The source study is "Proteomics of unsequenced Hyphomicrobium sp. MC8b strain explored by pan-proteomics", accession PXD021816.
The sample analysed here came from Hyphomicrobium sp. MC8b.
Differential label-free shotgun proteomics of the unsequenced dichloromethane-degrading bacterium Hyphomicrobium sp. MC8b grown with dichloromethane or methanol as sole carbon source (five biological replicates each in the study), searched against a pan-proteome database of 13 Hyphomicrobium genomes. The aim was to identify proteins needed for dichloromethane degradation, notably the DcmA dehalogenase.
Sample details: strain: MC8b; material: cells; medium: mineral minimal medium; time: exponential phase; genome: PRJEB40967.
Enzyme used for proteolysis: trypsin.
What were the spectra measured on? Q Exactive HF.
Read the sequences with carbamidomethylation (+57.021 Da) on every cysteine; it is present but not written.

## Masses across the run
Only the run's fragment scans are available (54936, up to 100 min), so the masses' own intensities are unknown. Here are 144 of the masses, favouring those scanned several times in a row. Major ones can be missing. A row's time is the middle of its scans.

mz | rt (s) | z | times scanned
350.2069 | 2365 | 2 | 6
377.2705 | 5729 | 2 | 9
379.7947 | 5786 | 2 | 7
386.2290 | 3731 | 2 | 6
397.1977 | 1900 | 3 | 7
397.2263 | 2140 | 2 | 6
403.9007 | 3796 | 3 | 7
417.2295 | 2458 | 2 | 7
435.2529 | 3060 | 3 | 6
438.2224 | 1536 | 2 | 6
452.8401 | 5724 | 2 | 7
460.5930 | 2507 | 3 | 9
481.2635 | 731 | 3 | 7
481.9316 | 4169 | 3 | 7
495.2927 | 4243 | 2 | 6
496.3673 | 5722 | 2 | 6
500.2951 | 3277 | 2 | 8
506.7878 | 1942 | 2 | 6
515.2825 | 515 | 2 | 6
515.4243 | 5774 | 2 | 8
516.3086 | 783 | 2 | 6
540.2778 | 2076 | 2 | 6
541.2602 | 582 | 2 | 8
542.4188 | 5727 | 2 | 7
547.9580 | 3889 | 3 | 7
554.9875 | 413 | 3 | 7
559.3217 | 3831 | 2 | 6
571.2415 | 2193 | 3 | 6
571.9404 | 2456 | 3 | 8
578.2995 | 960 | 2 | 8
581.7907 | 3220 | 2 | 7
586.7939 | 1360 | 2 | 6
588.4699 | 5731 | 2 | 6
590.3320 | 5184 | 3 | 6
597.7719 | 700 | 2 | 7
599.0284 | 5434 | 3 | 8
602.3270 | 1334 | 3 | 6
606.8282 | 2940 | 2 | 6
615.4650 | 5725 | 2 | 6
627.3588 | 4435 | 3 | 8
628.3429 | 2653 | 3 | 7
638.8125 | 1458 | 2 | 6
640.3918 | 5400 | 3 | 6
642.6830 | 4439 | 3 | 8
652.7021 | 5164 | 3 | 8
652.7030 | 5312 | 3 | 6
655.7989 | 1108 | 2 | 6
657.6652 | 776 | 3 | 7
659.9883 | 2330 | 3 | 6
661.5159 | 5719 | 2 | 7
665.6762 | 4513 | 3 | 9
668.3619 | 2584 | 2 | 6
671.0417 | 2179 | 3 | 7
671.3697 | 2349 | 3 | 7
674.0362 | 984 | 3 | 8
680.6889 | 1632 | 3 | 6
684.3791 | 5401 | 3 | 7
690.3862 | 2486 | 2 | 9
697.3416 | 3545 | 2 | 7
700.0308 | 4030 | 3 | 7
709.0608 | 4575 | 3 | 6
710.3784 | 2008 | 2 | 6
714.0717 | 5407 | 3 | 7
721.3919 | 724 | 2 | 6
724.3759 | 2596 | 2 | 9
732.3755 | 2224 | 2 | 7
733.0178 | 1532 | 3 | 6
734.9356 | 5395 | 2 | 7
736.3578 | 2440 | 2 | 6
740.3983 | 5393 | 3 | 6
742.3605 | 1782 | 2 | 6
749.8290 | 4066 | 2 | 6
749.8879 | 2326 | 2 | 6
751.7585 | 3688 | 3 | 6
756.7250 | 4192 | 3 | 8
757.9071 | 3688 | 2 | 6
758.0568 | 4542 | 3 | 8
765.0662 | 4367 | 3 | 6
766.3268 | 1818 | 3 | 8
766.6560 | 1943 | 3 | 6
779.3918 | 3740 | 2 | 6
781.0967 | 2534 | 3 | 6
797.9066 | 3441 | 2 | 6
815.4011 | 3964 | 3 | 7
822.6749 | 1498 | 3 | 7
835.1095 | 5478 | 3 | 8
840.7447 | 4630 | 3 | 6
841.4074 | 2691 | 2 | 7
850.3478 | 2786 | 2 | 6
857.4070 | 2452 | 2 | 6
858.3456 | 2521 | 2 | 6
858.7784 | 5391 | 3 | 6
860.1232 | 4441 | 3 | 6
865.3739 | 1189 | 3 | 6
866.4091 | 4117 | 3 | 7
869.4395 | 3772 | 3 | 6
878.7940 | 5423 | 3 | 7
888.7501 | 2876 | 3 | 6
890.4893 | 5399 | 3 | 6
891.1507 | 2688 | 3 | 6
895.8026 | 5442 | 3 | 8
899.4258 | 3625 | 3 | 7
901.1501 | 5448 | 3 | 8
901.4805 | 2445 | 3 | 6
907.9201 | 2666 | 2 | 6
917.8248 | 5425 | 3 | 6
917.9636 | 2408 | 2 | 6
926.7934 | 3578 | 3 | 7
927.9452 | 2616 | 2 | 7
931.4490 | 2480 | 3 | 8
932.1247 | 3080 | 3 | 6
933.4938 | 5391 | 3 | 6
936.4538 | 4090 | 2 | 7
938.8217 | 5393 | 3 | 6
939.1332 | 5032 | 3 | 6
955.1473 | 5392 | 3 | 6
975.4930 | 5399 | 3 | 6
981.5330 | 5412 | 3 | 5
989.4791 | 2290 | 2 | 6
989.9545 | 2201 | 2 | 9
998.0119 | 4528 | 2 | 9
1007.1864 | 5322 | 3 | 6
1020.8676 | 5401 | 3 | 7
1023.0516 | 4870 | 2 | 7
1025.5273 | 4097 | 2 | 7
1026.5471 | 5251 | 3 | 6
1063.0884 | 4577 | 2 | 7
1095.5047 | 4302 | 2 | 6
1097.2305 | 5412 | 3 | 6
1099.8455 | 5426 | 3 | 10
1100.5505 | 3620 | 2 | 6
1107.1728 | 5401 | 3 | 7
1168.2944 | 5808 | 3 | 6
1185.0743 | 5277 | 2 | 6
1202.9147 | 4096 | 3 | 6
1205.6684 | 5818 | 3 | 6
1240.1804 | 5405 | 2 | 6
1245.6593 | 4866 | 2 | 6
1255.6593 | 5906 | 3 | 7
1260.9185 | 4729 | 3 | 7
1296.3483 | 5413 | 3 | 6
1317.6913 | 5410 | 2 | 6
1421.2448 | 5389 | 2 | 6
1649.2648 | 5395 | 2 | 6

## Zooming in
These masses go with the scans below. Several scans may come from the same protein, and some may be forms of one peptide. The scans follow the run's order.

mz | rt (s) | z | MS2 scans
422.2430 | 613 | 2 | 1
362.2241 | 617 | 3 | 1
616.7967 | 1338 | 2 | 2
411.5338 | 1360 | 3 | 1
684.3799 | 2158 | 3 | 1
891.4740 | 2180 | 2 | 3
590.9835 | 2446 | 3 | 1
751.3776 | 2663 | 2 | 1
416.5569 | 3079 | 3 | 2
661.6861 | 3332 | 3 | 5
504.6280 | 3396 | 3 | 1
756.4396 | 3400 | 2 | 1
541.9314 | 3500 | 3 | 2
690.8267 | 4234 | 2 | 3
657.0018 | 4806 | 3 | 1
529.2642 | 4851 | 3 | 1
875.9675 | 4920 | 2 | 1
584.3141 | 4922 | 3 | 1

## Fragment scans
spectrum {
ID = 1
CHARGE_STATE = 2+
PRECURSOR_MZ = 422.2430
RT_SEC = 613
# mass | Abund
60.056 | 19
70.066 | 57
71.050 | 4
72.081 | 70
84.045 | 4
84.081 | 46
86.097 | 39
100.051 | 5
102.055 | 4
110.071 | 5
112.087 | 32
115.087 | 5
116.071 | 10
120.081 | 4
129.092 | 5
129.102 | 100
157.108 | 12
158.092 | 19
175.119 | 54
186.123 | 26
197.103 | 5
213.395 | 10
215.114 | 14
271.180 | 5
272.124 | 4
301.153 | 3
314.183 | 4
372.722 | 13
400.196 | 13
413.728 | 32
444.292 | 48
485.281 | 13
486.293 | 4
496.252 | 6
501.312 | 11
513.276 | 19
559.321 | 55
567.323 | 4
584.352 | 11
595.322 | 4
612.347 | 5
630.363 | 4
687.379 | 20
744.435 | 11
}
Ions assigned: y1 175.119, y4 444.292, y5 501.312, y6 630.363, y7 687.379, b4 400.196, b5 513.276, b6 612.347, y1-H2O 157.108, y1-NH3 158.092, y2-NH3 215.114, y3-NH3 314.183, b2-NH3 197.103, b5-NH3 496.252, b6-NH3 595.322, a5 485.281, a6 584.352, precursor-NH3²⁺ 413.728, imm(V) 72.081, imm(E-H2O) 84.045, imm(L/I) 86.097, imm(E) 102.055, imm(R-NH3) 112.087
Ranked matches:
1. RGEGLVGR [near certain]

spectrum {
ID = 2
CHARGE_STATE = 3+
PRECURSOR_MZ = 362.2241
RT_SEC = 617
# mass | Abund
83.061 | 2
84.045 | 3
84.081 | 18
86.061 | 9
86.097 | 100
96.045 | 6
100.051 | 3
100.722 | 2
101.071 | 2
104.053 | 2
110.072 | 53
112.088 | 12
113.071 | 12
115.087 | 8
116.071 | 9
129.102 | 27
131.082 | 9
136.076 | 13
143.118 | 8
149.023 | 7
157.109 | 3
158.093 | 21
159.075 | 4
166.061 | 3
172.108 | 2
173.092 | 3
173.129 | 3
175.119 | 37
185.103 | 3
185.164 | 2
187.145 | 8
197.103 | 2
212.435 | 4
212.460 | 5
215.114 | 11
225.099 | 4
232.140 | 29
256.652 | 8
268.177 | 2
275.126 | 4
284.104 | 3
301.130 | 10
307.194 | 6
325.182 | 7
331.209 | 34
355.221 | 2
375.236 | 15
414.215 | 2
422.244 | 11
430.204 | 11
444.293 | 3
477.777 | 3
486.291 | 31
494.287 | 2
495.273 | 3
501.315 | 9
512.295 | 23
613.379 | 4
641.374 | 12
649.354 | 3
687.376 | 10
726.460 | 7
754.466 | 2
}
Against scan 1, the neutral mass is about 241.18 Da heavier. Recurring here: scan 1's y1, y4, y5 and y7. Shifted by that mass: scan 1's b4 to 641.374 (b6 here).
Ions assigned: y1 175.119, y2 232.140, y3 331.209, y4 444.293, y5 501.315, y7 687.376, y8²⁺ 422.244, y9²⁺ 486.291, b6 641.374, y1-H2O 157.109, y1-NH3 158.093, y2-NH3 215.114, y9-NH3²⁺ 477.777, a6 613.379, imm(E-H2O) 84.045, imm(K-NH3) 84.081, imm(L/I) 86.097, imm(R-NH3) 112.088
Ranked matches:
1. LKRGEGLVGR [near certain]

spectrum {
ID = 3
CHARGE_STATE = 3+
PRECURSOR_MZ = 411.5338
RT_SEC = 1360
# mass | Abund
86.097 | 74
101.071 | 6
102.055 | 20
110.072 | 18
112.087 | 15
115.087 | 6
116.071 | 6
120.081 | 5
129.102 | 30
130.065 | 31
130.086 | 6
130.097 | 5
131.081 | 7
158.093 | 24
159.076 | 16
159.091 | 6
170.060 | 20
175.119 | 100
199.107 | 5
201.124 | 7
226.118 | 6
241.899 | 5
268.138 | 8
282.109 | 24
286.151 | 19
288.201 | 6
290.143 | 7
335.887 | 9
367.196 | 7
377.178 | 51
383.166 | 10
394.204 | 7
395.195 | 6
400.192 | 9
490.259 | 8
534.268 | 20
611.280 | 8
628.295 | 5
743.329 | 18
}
Ions assigned: y1 175.119, y2 290.143, y3 377.178, y4 490.259, b3 400.192, b5 628.295, b6 743.329, y1-NH3 158.093, b2-NH3 268.138, b3-NH3 383.166, b5-NH3 611.280, a1 101.071, int. LS 201.124, imm(L/I) 86.097, imm(R-NH3) 112.087
Ranked matches:
1. QRDLDDLSDR [near certain]

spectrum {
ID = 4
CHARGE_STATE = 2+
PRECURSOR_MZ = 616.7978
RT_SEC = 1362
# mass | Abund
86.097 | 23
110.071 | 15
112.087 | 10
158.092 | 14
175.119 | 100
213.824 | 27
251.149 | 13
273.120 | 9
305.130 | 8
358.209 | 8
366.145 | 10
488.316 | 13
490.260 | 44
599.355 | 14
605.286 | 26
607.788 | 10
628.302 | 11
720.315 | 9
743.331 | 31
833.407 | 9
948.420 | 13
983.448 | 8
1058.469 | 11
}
The same neutral mass as scan 3, at another charge and at about the same time. Recurring here: scan 3's b5, b6, y1 and y4.
Ions assigned: y1 175.119, y4 490.260, y5 605.286, y6 720.315, y7 833.407, y8 948.420, b5 628.302, b6 743.331, b9 1058.469, y1-NH3 158.092, y2-NH3 273.120, precursor-H2O²⁺ 607.788, imm(L/I) 86.097, imm(R-NH3) 112.087
Ranked matches:
1. QRDLDDLSDR [near certain]

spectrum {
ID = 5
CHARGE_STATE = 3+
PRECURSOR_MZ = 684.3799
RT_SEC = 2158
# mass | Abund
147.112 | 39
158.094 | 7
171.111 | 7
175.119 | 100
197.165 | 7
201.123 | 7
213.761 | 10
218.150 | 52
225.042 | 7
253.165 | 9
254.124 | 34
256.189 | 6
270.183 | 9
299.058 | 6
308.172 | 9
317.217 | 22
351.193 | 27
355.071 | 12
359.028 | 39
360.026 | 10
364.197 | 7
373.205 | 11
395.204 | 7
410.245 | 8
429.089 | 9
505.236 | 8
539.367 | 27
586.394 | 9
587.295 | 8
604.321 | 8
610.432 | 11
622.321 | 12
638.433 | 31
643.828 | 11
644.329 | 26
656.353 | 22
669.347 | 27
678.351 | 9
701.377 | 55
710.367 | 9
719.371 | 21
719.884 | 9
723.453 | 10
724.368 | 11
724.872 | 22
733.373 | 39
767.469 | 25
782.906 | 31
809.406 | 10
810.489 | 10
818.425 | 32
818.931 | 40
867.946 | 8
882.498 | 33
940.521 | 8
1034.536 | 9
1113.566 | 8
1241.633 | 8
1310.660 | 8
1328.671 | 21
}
Ions assigned: y1 147.112, y2 218.150, y3 317.217, y6 586.394, y7 723.453, y8 810.489, b5 539.367, b5²⁺ 270.183, b6 638.433, b7 767.469, b8 882.498, b12 1241.633, b13 1328.671, b14²⁺ 733.373, b15²⁺ 782.906, b16²⁺ 818.425, b17²⁺ 867.946, y2-NH3 201.123, b2-NH3 253.165, b13-H2O 1310.660, b14-H2O²⁺ 724.368, b14-NH3²⁺ 724.872, b16-H2O²⁺ 809.406, int. GL 171.111, int. HVA 308.172, int. SHVA 395.204, b16²⁺ iso1 818.931
Ranked matches:
1. LRGLVVEDGSSQSHVAVVAK [near certain]

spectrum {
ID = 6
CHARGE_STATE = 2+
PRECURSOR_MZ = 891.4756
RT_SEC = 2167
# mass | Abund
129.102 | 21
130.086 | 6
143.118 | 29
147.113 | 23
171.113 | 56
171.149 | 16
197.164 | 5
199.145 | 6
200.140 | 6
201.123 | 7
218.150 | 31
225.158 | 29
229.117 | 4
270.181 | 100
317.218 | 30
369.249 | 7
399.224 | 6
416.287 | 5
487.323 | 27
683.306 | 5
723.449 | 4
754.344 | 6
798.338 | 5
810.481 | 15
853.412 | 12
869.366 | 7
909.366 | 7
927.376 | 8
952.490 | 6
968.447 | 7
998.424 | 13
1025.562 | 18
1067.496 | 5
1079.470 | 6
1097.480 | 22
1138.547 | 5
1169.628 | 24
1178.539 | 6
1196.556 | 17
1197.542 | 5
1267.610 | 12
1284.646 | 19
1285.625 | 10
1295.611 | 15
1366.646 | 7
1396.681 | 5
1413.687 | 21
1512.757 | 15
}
Compared with scan 5, this peptide measures about 269.18 Da lighter. Shared peaks include that scan's y1, y2, y3, y7 and y8. Moved by the same mass: scan 5's b5 to 270.181 (b3 here), b6 to 369.249 (b4 here).
Ions assigned: y1 147.113, y2 218.150, y3 317.218, y4 416.287, y5 487.323, y7 723.449, y8 810.481, y10 1025.562, y12 1169.628, y13 1284.646, y14 1413.687, y15 1512.757, b2 171.113, b3 270.181, b4 369.249, b12 1196.556, b13 1295.611, b14 1366.646, y1-H2O 129.102, y1-NH3 130.086, y2-H2O 200.140, y2-NH3 201.123, y13-NH3 1267.610, y14-NH3 1396.681, b12-H2O 1178.539, a2 143.118, int. VV-CO 171.149, int. VV 199.145, int. VE 229.117
Ranked matches:
1. GLVVEDGSSQSHVAVVAK [near certain]

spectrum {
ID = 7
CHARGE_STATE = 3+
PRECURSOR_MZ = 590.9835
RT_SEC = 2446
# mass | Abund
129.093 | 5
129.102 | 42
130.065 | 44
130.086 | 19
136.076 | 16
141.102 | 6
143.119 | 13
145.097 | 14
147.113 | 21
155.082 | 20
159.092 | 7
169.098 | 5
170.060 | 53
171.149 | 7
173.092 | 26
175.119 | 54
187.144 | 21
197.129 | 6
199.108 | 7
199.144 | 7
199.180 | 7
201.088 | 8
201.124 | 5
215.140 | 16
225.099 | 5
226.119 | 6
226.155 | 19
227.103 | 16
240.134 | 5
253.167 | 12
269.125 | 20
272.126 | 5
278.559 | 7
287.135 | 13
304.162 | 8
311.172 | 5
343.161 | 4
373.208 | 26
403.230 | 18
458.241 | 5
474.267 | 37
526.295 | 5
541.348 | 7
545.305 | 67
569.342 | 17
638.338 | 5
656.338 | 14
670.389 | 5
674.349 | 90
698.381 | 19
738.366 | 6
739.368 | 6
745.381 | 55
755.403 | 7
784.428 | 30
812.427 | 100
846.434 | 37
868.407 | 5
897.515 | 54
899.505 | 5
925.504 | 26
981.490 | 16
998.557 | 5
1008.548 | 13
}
Ions assigned: y1 175.119, y2 304.162, y3 403.230, y4 474.267, y5 545.305, y6 674.349, y7 745.381, y8 846.434, y14³⁺ 458.241, b5 569.342, b6 698.381, b7 755.403, b8 812.427, b9 925.504, y2-NH3 287.135, y6-H2O 656.338, b2-NH3 253.167, b10-H2O 1008.548, a5 541.348, a6 670.389, a8 784.428, a9 897.515, int. TA-CO 145.097, int. TA-H2O 155.082, int. TA 173.092, int. LT-CO 187.144, int. LT-H2O 197.129, int. EA 201.088, int. LT 215.140, int. AEA 272.126, int. VEGG 343.161
Ranked matches:
1. LREAVEGGLTAEAAVER [near certain]

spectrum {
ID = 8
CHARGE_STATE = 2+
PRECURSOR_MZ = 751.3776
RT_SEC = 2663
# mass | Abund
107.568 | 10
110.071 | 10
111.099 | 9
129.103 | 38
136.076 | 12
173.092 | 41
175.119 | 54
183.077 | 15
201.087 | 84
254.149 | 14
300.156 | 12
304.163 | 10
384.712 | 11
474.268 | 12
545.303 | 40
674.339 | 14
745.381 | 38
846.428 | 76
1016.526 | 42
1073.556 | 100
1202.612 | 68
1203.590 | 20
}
Relative to scan 7, the neutral mass is about 269.19 Da lighter. The peaks in common include that scan's y1, y2, y4, y5, y6, y7 and y8. Moved by the same mass: that scan's b5 to 300.156 (b3 here).
Ions assigned: y1 175.119, y2 304.163, y4 474.268, y5 545.303, y6 674.339, y7 745.381, y8 846.428, y10 1016.526, y11 1073.556, y12 1202.612, b2 201.087, b3 300.156, b2-H2O 183.077, a2 173.092
Ranked matches:
1. EAVEGGLTAEAAVER [near certain]

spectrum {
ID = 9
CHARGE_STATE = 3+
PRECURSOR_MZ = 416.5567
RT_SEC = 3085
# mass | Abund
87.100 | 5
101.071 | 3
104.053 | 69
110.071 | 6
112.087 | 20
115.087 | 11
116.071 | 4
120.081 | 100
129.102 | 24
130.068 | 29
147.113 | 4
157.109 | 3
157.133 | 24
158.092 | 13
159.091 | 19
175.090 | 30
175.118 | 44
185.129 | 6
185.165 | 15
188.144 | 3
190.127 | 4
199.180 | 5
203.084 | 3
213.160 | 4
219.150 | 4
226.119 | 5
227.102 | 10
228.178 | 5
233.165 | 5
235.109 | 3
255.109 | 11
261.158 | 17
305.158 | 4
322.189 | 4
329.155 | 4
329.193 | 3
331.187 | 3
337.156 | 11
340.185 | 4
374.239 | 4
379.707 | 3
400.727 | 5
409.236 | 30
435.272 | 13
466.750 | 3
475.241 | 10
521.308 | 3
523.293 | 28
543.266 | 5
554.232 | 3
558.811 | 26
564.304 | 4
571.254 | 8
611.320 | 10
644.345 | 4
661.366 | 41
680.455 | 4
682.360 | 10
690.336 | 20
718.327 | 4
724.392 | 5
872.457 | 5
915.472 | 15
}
Ions assigned: y1 175.118, y2 322.189, y3 435.272, y5 661.366, y5²⁺ 331.187, y6²⁺ 409.236, y7²⁺ 466.750, y8²⁺ 523.293, y9²⁺ 558.811, b2 203.084, y1-H2O 157.109, y1-NH3 158.092, y2-NH3 305.158, y5-NH3 644.345, y6-NH3²⁺ 400.727, y7-NH3 915.472, a2 175.090, int. AL-CO 157.133, int. AL 185.129, int. PE 227.102, int. LF-CO 233.165, int. LF 261.158, int. PEL 340.185, imm(M) 104.053, imm(R-NH3) 112.087, imm(F) 120.081
Ranked matches:
1. MALDRPELFR [near certain]

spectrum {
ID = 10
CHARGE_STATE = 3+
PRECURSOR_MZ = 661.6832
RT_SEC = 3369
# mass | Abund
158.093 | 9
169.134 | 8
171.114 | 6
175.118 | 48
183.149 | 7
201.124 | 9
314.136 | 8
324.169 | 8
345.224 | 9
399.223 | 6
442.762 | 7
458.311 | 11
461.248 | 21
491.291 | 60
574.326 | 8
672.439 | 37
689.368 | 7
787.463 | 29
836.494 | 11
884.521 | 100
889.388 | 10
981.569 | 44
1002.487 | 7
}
Ions assigned: y1 175.118, y3 345.224, y4 458.311, y6 672.439, y7 787.463, y8 884.521, y8²⁺ 442.762, y9 981.569, y9²⁺ 491.291, b9 889.388, y1-NH3 158.093, b4-NH3 399.223, int. GL 171.114, int. PDT 314.136
Ranked matches:
1. LKSSEDDGGLPPDTILVAR [very likely]

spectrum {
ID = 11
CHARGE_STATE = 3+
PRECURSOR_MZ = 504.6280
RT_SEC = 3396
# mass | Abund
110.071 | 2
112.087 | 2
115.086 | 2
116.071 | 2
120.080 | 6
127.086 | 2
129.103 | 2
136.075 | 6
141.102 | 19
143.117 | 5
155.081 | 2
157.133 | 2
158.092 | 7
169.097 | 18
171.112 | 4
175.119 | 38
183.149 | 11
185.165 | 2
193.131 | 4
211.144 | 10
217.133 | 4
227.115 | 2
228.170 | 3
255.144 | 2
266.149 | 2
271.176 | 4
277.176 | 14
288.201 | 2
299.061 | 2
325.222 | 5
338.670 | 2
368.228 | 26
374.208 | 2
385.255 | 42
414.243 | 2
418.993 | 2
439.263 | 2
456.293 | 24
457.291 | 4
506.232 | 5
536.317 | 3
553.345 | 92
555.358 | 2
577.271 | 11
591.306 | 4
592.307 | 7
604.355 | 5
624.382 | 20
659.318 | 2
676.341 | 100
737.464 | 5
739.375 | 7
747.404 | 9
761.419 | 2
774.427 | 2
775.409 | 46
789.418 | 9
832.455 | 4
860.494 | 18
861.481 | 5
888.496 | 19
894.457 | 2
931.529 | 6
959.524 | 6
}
Ions assigned: y1 175.119, y2 288.201, y3 385.255, y3²⁺ 193.131, y4 456.293, y5 553.345, y5²⁺ 277.176, y6 624.382, y7 737.464, b2 171.112, b4 414.243, b6 676.341, b6²⁺ 338.670, b7 775.409, b8 888.496, b9 959.524, y1-NH3 158.092, y2-NH3 271.176, y3-NH3 368.228, y4-NH3 439.263, y5-NH3 536.317, b6-NH3 659.318, a2 143.117, a8 860.494, a9 931.529, int. AP-CO 141.102, int. AP 169.097, int. PL-CO 183.149, int. PL 211.144, int. PAP 266.149, int. SRFD 506.232, imm(R-NH3) 112.087, imm(F) 120.080
Ranked matches:
1. VASRFDVLAPAPLR [near certain]

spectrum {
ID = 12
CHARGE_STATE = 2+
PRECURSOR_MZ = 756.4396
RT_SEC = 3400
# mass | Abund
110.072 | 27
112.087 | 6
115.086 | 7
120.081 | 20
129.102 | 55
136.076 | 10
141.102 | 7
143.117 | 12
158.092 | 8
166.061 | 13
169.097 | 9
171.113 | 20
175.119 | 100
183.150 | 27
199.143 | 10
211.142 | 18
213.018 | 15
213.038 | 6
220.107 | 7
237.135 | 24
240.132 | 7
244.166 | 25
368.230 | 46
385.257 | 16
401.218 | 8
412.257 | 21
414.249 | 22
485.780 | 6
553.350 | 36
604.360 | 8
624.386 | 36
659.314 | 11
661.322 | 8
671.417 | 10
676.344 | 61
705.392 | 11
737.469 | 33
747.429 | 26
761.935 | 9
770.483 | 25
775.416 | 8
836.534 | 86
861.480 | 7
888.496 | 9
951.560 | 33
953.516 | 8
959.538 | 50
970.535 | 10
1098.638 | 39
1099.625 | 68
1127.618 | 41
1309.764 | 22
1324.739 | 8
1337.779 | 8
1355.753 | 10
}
Same neutral mass as scan 11, at another charge and at about the same time. Recurring here: that scan's b7, b8, b9, y1, y3, y5, y6 and y7.
Ions assigned: y1 175.119, y3 385.257, y5 553.350, y6 624.386, y7 737.469, y8 836.534, y9 951.560, y10 1098.638, b2 171.113, b4 414.249, b6 676.344, b7 775.416, b8 888.496, b9 959.538, b11 1127.618, b13 1337.779, y1-NH3 158.092, y3-NH3 368.230, y12-NH3 1324.739, b3-H2O 240.132, b6-NH3 659.314, a2 143.117, a11 1099.625, a13 1309.764, precursor-H2O²⁺ 747.429, int. AP-CO 141.102, int. AP 169.097, imm(R-NH3) 112.087, imm(F) 120.081
Ranked matches:
1. VASRFDVLAPAPLR [near certain]

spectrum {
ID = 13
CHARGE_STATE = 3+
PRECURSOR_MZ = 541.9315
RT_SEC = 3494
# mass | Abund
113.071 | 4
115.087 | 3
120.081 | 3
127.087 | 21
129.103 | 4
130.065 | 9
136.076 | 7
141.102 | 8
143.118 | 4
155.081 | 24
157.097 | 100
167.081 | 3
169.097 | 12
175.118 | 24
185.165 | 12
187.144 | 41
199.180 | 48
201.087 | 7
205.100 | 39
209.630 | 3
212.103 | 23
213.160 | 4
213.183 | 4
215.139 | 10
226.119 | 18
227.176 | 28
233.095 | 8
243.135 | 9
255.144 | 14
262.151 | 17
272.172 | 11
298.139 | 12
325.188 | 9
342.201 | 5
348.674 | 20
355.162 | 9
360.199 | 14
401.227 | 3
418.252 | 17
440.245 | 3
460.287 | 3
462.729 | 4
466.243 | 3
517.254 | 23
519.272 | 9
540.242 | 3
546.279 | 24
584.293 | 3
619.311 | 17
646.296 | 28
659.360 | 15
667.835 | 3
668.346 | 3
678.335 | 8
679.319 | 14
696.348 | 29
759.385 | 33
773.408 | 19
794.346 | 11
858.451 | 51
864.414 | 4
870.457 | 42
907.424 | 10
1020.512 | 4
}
Ions assigned: y1 175.118, y2 262.151, y3 418.252, y3²⁺ 209.630, y5 696.348, y5²⁺ 348.674, y7²⁺ 462.729, y8²⁺ 519.272, y10²⁺ 619.311, y11²⁺ 667.835, b2 233.095, y3-NH3 401.227, y5-H2O 678.335, y5-NH3 679.319, y6-NH3 794.346, y7-NH3 907.424, y8-NH3 1020.512, a2 205.100, int. GPA 226.119, int. PAE 298.139, int. LLD 342.201, int. GPAE 355.162, imm(Y) 136.076
Ranked matches:
1. TMGPAELLDYDRSR [near certain]

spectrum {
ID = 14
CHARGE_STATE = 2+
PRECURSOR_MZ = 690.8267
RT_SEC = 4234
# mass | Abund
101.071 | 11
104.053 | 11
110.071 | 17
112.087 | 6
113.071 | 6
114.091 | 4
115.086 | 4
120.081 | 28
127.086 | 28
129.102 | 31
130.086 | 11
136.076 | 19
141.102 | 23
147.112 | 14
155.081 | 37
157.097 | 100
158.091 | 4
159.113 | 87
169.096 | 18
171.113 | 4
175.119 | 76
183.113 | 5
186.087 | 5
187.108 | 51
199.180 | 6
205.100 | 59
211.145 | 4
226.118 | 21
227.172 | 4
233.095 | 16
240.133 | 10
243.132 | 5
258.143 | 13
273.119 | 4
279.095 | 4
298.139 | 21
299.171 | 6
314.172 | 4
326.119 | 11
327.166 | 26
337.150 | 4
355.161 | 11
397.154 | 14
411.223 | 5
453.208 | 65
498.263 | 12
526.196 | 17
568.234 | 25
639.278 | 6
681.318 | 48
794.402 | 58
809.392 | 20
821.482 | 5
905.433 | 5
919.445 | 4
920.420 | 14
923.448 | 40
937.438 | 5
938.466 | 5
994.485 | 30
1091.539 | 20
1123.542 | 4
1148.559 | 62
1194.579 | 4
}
Compared with scan 13, the neutral mass is about 243.13 Da lighter. The peaks in common include that scan's b2 and y1. Moved by the same mass: scan 13's y5 to 453.208 (y3 here).
Ions assigned: y1 175.119, y3 453.208, y4 568.234, y5 681.318, y6 794.402, y7 923.448, y8 994.485, y9 1091.539, y10 1148.559, b2 233.095, y1-NH3 158.091, y2-NH3 273.119, y7-H2O 905.433, a2 205.100, int. GP-CO 127.086, int. PA-CO 141.102, int. GP 155.081, int. PA 169.096, int. GPA 226.118, int. EL 243.132, int. DY 279.095, int. PAE 298.139, int. AEL 314.172, int. GPAE 355.161, int. PAEL 411.223, imm(M) 104.053, imm(R-NH3) 112.087, imm(Y) 136.076
Ranked matches:
1. TMGPAELLDYDR [near certain]

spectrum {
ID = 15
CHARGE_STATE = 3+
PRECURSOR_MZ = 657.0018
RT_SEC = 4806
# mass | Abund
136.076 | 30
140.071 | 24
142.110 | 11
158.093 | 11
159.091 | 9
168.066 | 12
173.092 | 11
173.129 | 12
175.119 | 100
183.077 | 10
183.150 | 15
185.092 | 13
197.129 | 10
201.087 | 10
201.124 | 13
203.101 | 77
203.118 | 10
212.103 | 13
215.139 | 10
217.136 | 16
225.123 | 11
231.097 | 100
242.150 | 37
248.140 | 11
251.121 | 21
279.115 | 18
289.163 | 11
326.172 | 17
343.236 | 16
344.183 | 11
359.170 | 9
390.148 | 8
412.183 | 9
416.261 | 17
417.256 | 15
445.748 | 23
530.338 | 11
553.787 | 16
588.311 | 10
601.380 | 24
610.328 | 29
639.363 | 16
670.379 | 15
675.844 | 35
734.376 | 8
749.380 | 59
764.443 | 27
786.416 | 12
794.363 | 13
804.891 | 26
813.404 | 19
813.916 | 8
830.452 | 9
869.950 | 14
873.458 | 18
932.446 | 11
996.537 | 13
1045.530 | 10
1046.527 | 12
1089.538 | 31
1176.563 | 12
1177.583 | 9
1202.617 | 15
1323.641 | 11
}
Ions assigned: y1 175.119, y7²⁺ 445.748, y9²⁺ 553.787, y10²⁺ 610.328, y11²⁺ 675.844, y12²⁺ 749.380, y13²⁺ 813.404, y14²⁺ 869.950, b2 231.097, b3 344.183, y1-NH3 158.093, y5-NH3 639.363, y6-NH3 786.416, y7-NH3 873.458, y9-NH3 1089.538, y10-NH3 1202.617, y13-NH3²⁺ 804.891, b3-H2O 326.172, b8-H2O 932.446, a2 203.101, int. LS-CO 173.129, int. LS 201.124, int. LQ 242.150, int. FM-CO 251.121, int. FM 279.115
Ranked matches:
1. TELQFMLSESFPRLDR [near certain]

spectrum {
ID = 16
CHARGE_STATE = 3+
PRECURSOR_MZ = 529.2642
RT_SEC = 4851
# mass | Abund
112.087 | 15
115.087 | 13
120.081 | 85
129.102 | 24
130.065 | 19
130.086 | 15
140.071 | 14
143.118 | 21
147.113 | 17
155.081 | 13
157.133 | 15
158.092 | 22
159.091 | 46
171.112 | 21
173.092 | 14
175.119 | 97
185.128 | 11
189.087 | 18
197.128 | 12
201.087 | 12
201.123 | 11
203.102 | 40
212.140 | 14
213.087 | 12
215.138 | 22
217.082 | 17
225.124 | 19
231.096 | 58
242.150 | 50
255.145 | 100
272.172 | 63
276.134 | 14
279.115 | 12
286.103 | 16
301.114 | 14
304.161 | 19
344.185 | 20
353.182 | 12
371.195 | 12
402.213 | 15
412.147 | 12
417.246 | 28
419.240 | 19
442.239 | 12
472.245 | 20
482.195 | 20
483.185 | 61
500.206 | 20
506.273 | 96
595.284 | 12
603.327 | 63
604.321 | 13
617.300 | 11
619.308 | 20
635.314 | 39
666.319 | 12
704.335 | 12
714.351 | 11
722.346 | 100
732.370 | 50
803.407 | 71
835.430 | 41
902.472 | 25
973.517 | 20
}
Ions assigned: y1 175.119, y2 272.172, y3 419.240, y4 506.273, y5 635.314, y6 722.346, y7 835.430, b2 231.096, b3 344.185, b5 619.308, y1-NH3 158.092, y2-NH3 255.145, y3-NH3 402.213, y5-H2O 617.300, y6-H2O 704.335, b2-H2O 213.087, a2 203.102, int. SE-CO 189.087, int. LS 201.123, int. SE 217.082, int. LQ 242.150, int. QF 276.134, int. FM 279.115, imm(R-NH3) 112.087, imm(F) 120.081
Ranked matches:
1. TELQFMLSESFPR picked at isotope +1 [near certain]

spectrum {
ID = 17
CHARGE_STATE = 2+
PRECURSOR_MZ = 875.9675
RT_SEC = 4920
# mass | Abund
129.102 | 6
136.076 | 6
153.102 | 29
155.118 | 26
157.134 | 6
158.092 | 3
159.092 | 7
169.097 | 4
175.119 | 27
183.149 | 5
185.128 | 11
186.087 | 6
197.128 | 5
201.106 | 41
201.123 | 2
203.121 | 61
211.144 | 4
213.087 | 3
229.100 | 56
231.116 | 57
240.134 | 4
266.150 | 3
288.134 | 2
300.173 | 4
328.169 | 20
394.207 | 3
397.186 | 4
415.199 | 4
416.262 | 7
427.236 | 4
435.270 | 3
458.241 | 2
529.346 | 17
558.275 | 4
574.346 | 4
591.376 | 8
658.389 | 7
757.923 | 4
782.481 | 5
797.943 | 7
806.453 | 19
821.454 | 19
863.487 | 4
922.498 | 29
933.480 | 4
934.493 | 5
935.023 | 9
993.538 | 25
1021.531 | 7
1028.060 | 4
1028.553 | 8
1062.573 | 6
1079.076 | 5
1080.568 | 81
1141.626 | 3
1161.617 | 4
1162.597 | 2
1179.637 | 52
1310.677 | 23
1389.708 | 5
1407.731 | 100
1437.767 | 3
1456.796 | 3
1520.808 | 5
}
Ions assigned: -
Ranked matches: unassigned

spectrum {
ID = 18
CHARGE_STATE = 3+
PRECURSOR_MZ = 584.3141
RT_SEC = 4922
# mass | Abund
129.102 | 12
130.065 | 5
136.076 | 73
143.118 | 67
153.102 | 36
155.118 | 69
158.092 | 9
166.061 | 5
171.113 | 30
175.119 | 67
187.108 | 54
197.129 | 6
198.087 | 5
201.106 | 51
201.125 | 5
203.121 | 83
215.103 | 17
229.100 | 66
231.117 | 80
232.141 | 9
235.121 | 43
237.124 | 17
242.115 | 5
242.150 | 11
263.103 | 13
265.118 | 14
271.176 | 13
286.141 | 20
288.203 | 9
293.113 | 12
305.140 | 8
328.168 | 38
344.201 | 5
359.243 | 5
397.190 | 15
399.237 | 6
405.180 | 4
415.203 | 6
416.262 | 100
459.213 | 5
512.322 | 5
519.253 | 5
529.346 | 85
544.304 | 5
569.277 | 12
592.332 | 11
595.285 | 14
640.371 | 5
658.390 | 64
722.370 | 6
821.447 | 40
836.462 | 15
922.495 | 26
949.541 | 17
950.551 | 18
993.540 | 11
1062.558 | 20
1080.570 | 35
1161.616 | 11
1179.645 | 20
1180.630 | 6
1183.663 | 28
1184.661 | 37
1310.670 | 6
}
Ions assigned: -
Ranked matches: unidentified

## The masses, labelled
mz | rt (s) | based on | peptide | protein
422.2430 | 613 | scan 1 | RGEGLVGR | phosphoenolpyruvate--protein phosphotransferase (A0A1I7NUA9)
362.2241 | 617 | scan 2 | LKRGEGLVGR | phosphoenolpyruvate--protein phosphotransferase (A0A1I7NUA9)
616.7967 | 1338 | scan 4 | QRDLDDLSDR | phosphoenolpyruvate--protein phosphotransferase (A0A1I7NUA9)
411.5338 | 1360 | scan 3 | QRDLDDLSDR | phosphoenolpyruvate--protein phosphotransferase (A0A1I7NUA9)
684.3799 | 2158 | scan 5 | LRGLVVEDGSSQSHVAVVAK | phosphoenolpyruvate--protein phosphotransferase (A0A1I7NUA9)
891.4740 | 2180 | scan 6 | GLVVEDGSSQSHVAVVAK | phosphoenolpyruvate--protein phosphotransferase (A0A1I7NUA9)
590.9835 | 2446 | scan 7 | LREAVEGGLTAEAAVER | phosphoenolpyruvate--protein phosphotransferase (A0A1I7NUA9)
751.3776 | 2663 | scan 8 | EAVEGGLTAEAAVER | phosphoenolpyruvate--protein phosphotransferase (A0A1I7NUA9)
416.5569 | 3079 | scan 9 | MALDRPELFR | phosphoenolpyruvate--protein phosphotransferase (A0A1I7NUA9)
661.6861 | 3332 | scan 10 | LKSSEDDGGLPPDTILVAR | phosphoenolpyruvate--protein phosphotransferase (A0A1I7NUA9)
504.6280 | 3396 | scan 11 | VASRFDVLAPAPLR | phosphoenolpyruvate--protein phosphotransferase (A0A1I7NUA9)
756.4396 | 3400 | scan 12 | VASRFDVLAPAPLR | phosphoenolpyruvate--protein phosphotransferase (A0A1I7NUA9)
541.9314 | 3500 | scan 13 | TMGPAELLDYDRSR | phosphoenolpyruvate--protein phosphotransferase (A0A1I7NUA9)
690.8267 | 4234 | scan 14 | TMGPAELLDYDR | phosphoenolpyruvate--protein phosphotransferase (A0A1I7NUA9)
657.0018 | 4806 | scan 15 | TELQFMLSESFPRLDR | phosphoenolpyruvate--protein phosphotransferase (A0A1I7NUA9)
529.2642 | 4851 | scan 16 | TELQFMLSESFPR picked at isotope +1 | phosphoenolpyruvate--protein phosphotransferase (A0A1I7NUA9)
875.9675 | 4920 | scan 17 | unknown | -
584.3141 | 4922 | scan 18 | unknown | -

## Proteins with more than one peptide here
- Scans 1, 2, 3, 4, 5, 6, 7, 8, 9, 10, 11, 12, 13, 14, 15 and 16: 14 peptides of phosphoenolpyruvate--protein phosphotransferase (SAMN04488557_3643, A0A1I7NUA9, Hyphomicrobium facile). These scans cover residues 83-92, 275-291, 312-321, 330-382, 484-499, 549-558 and 657-670 of its 764 residues.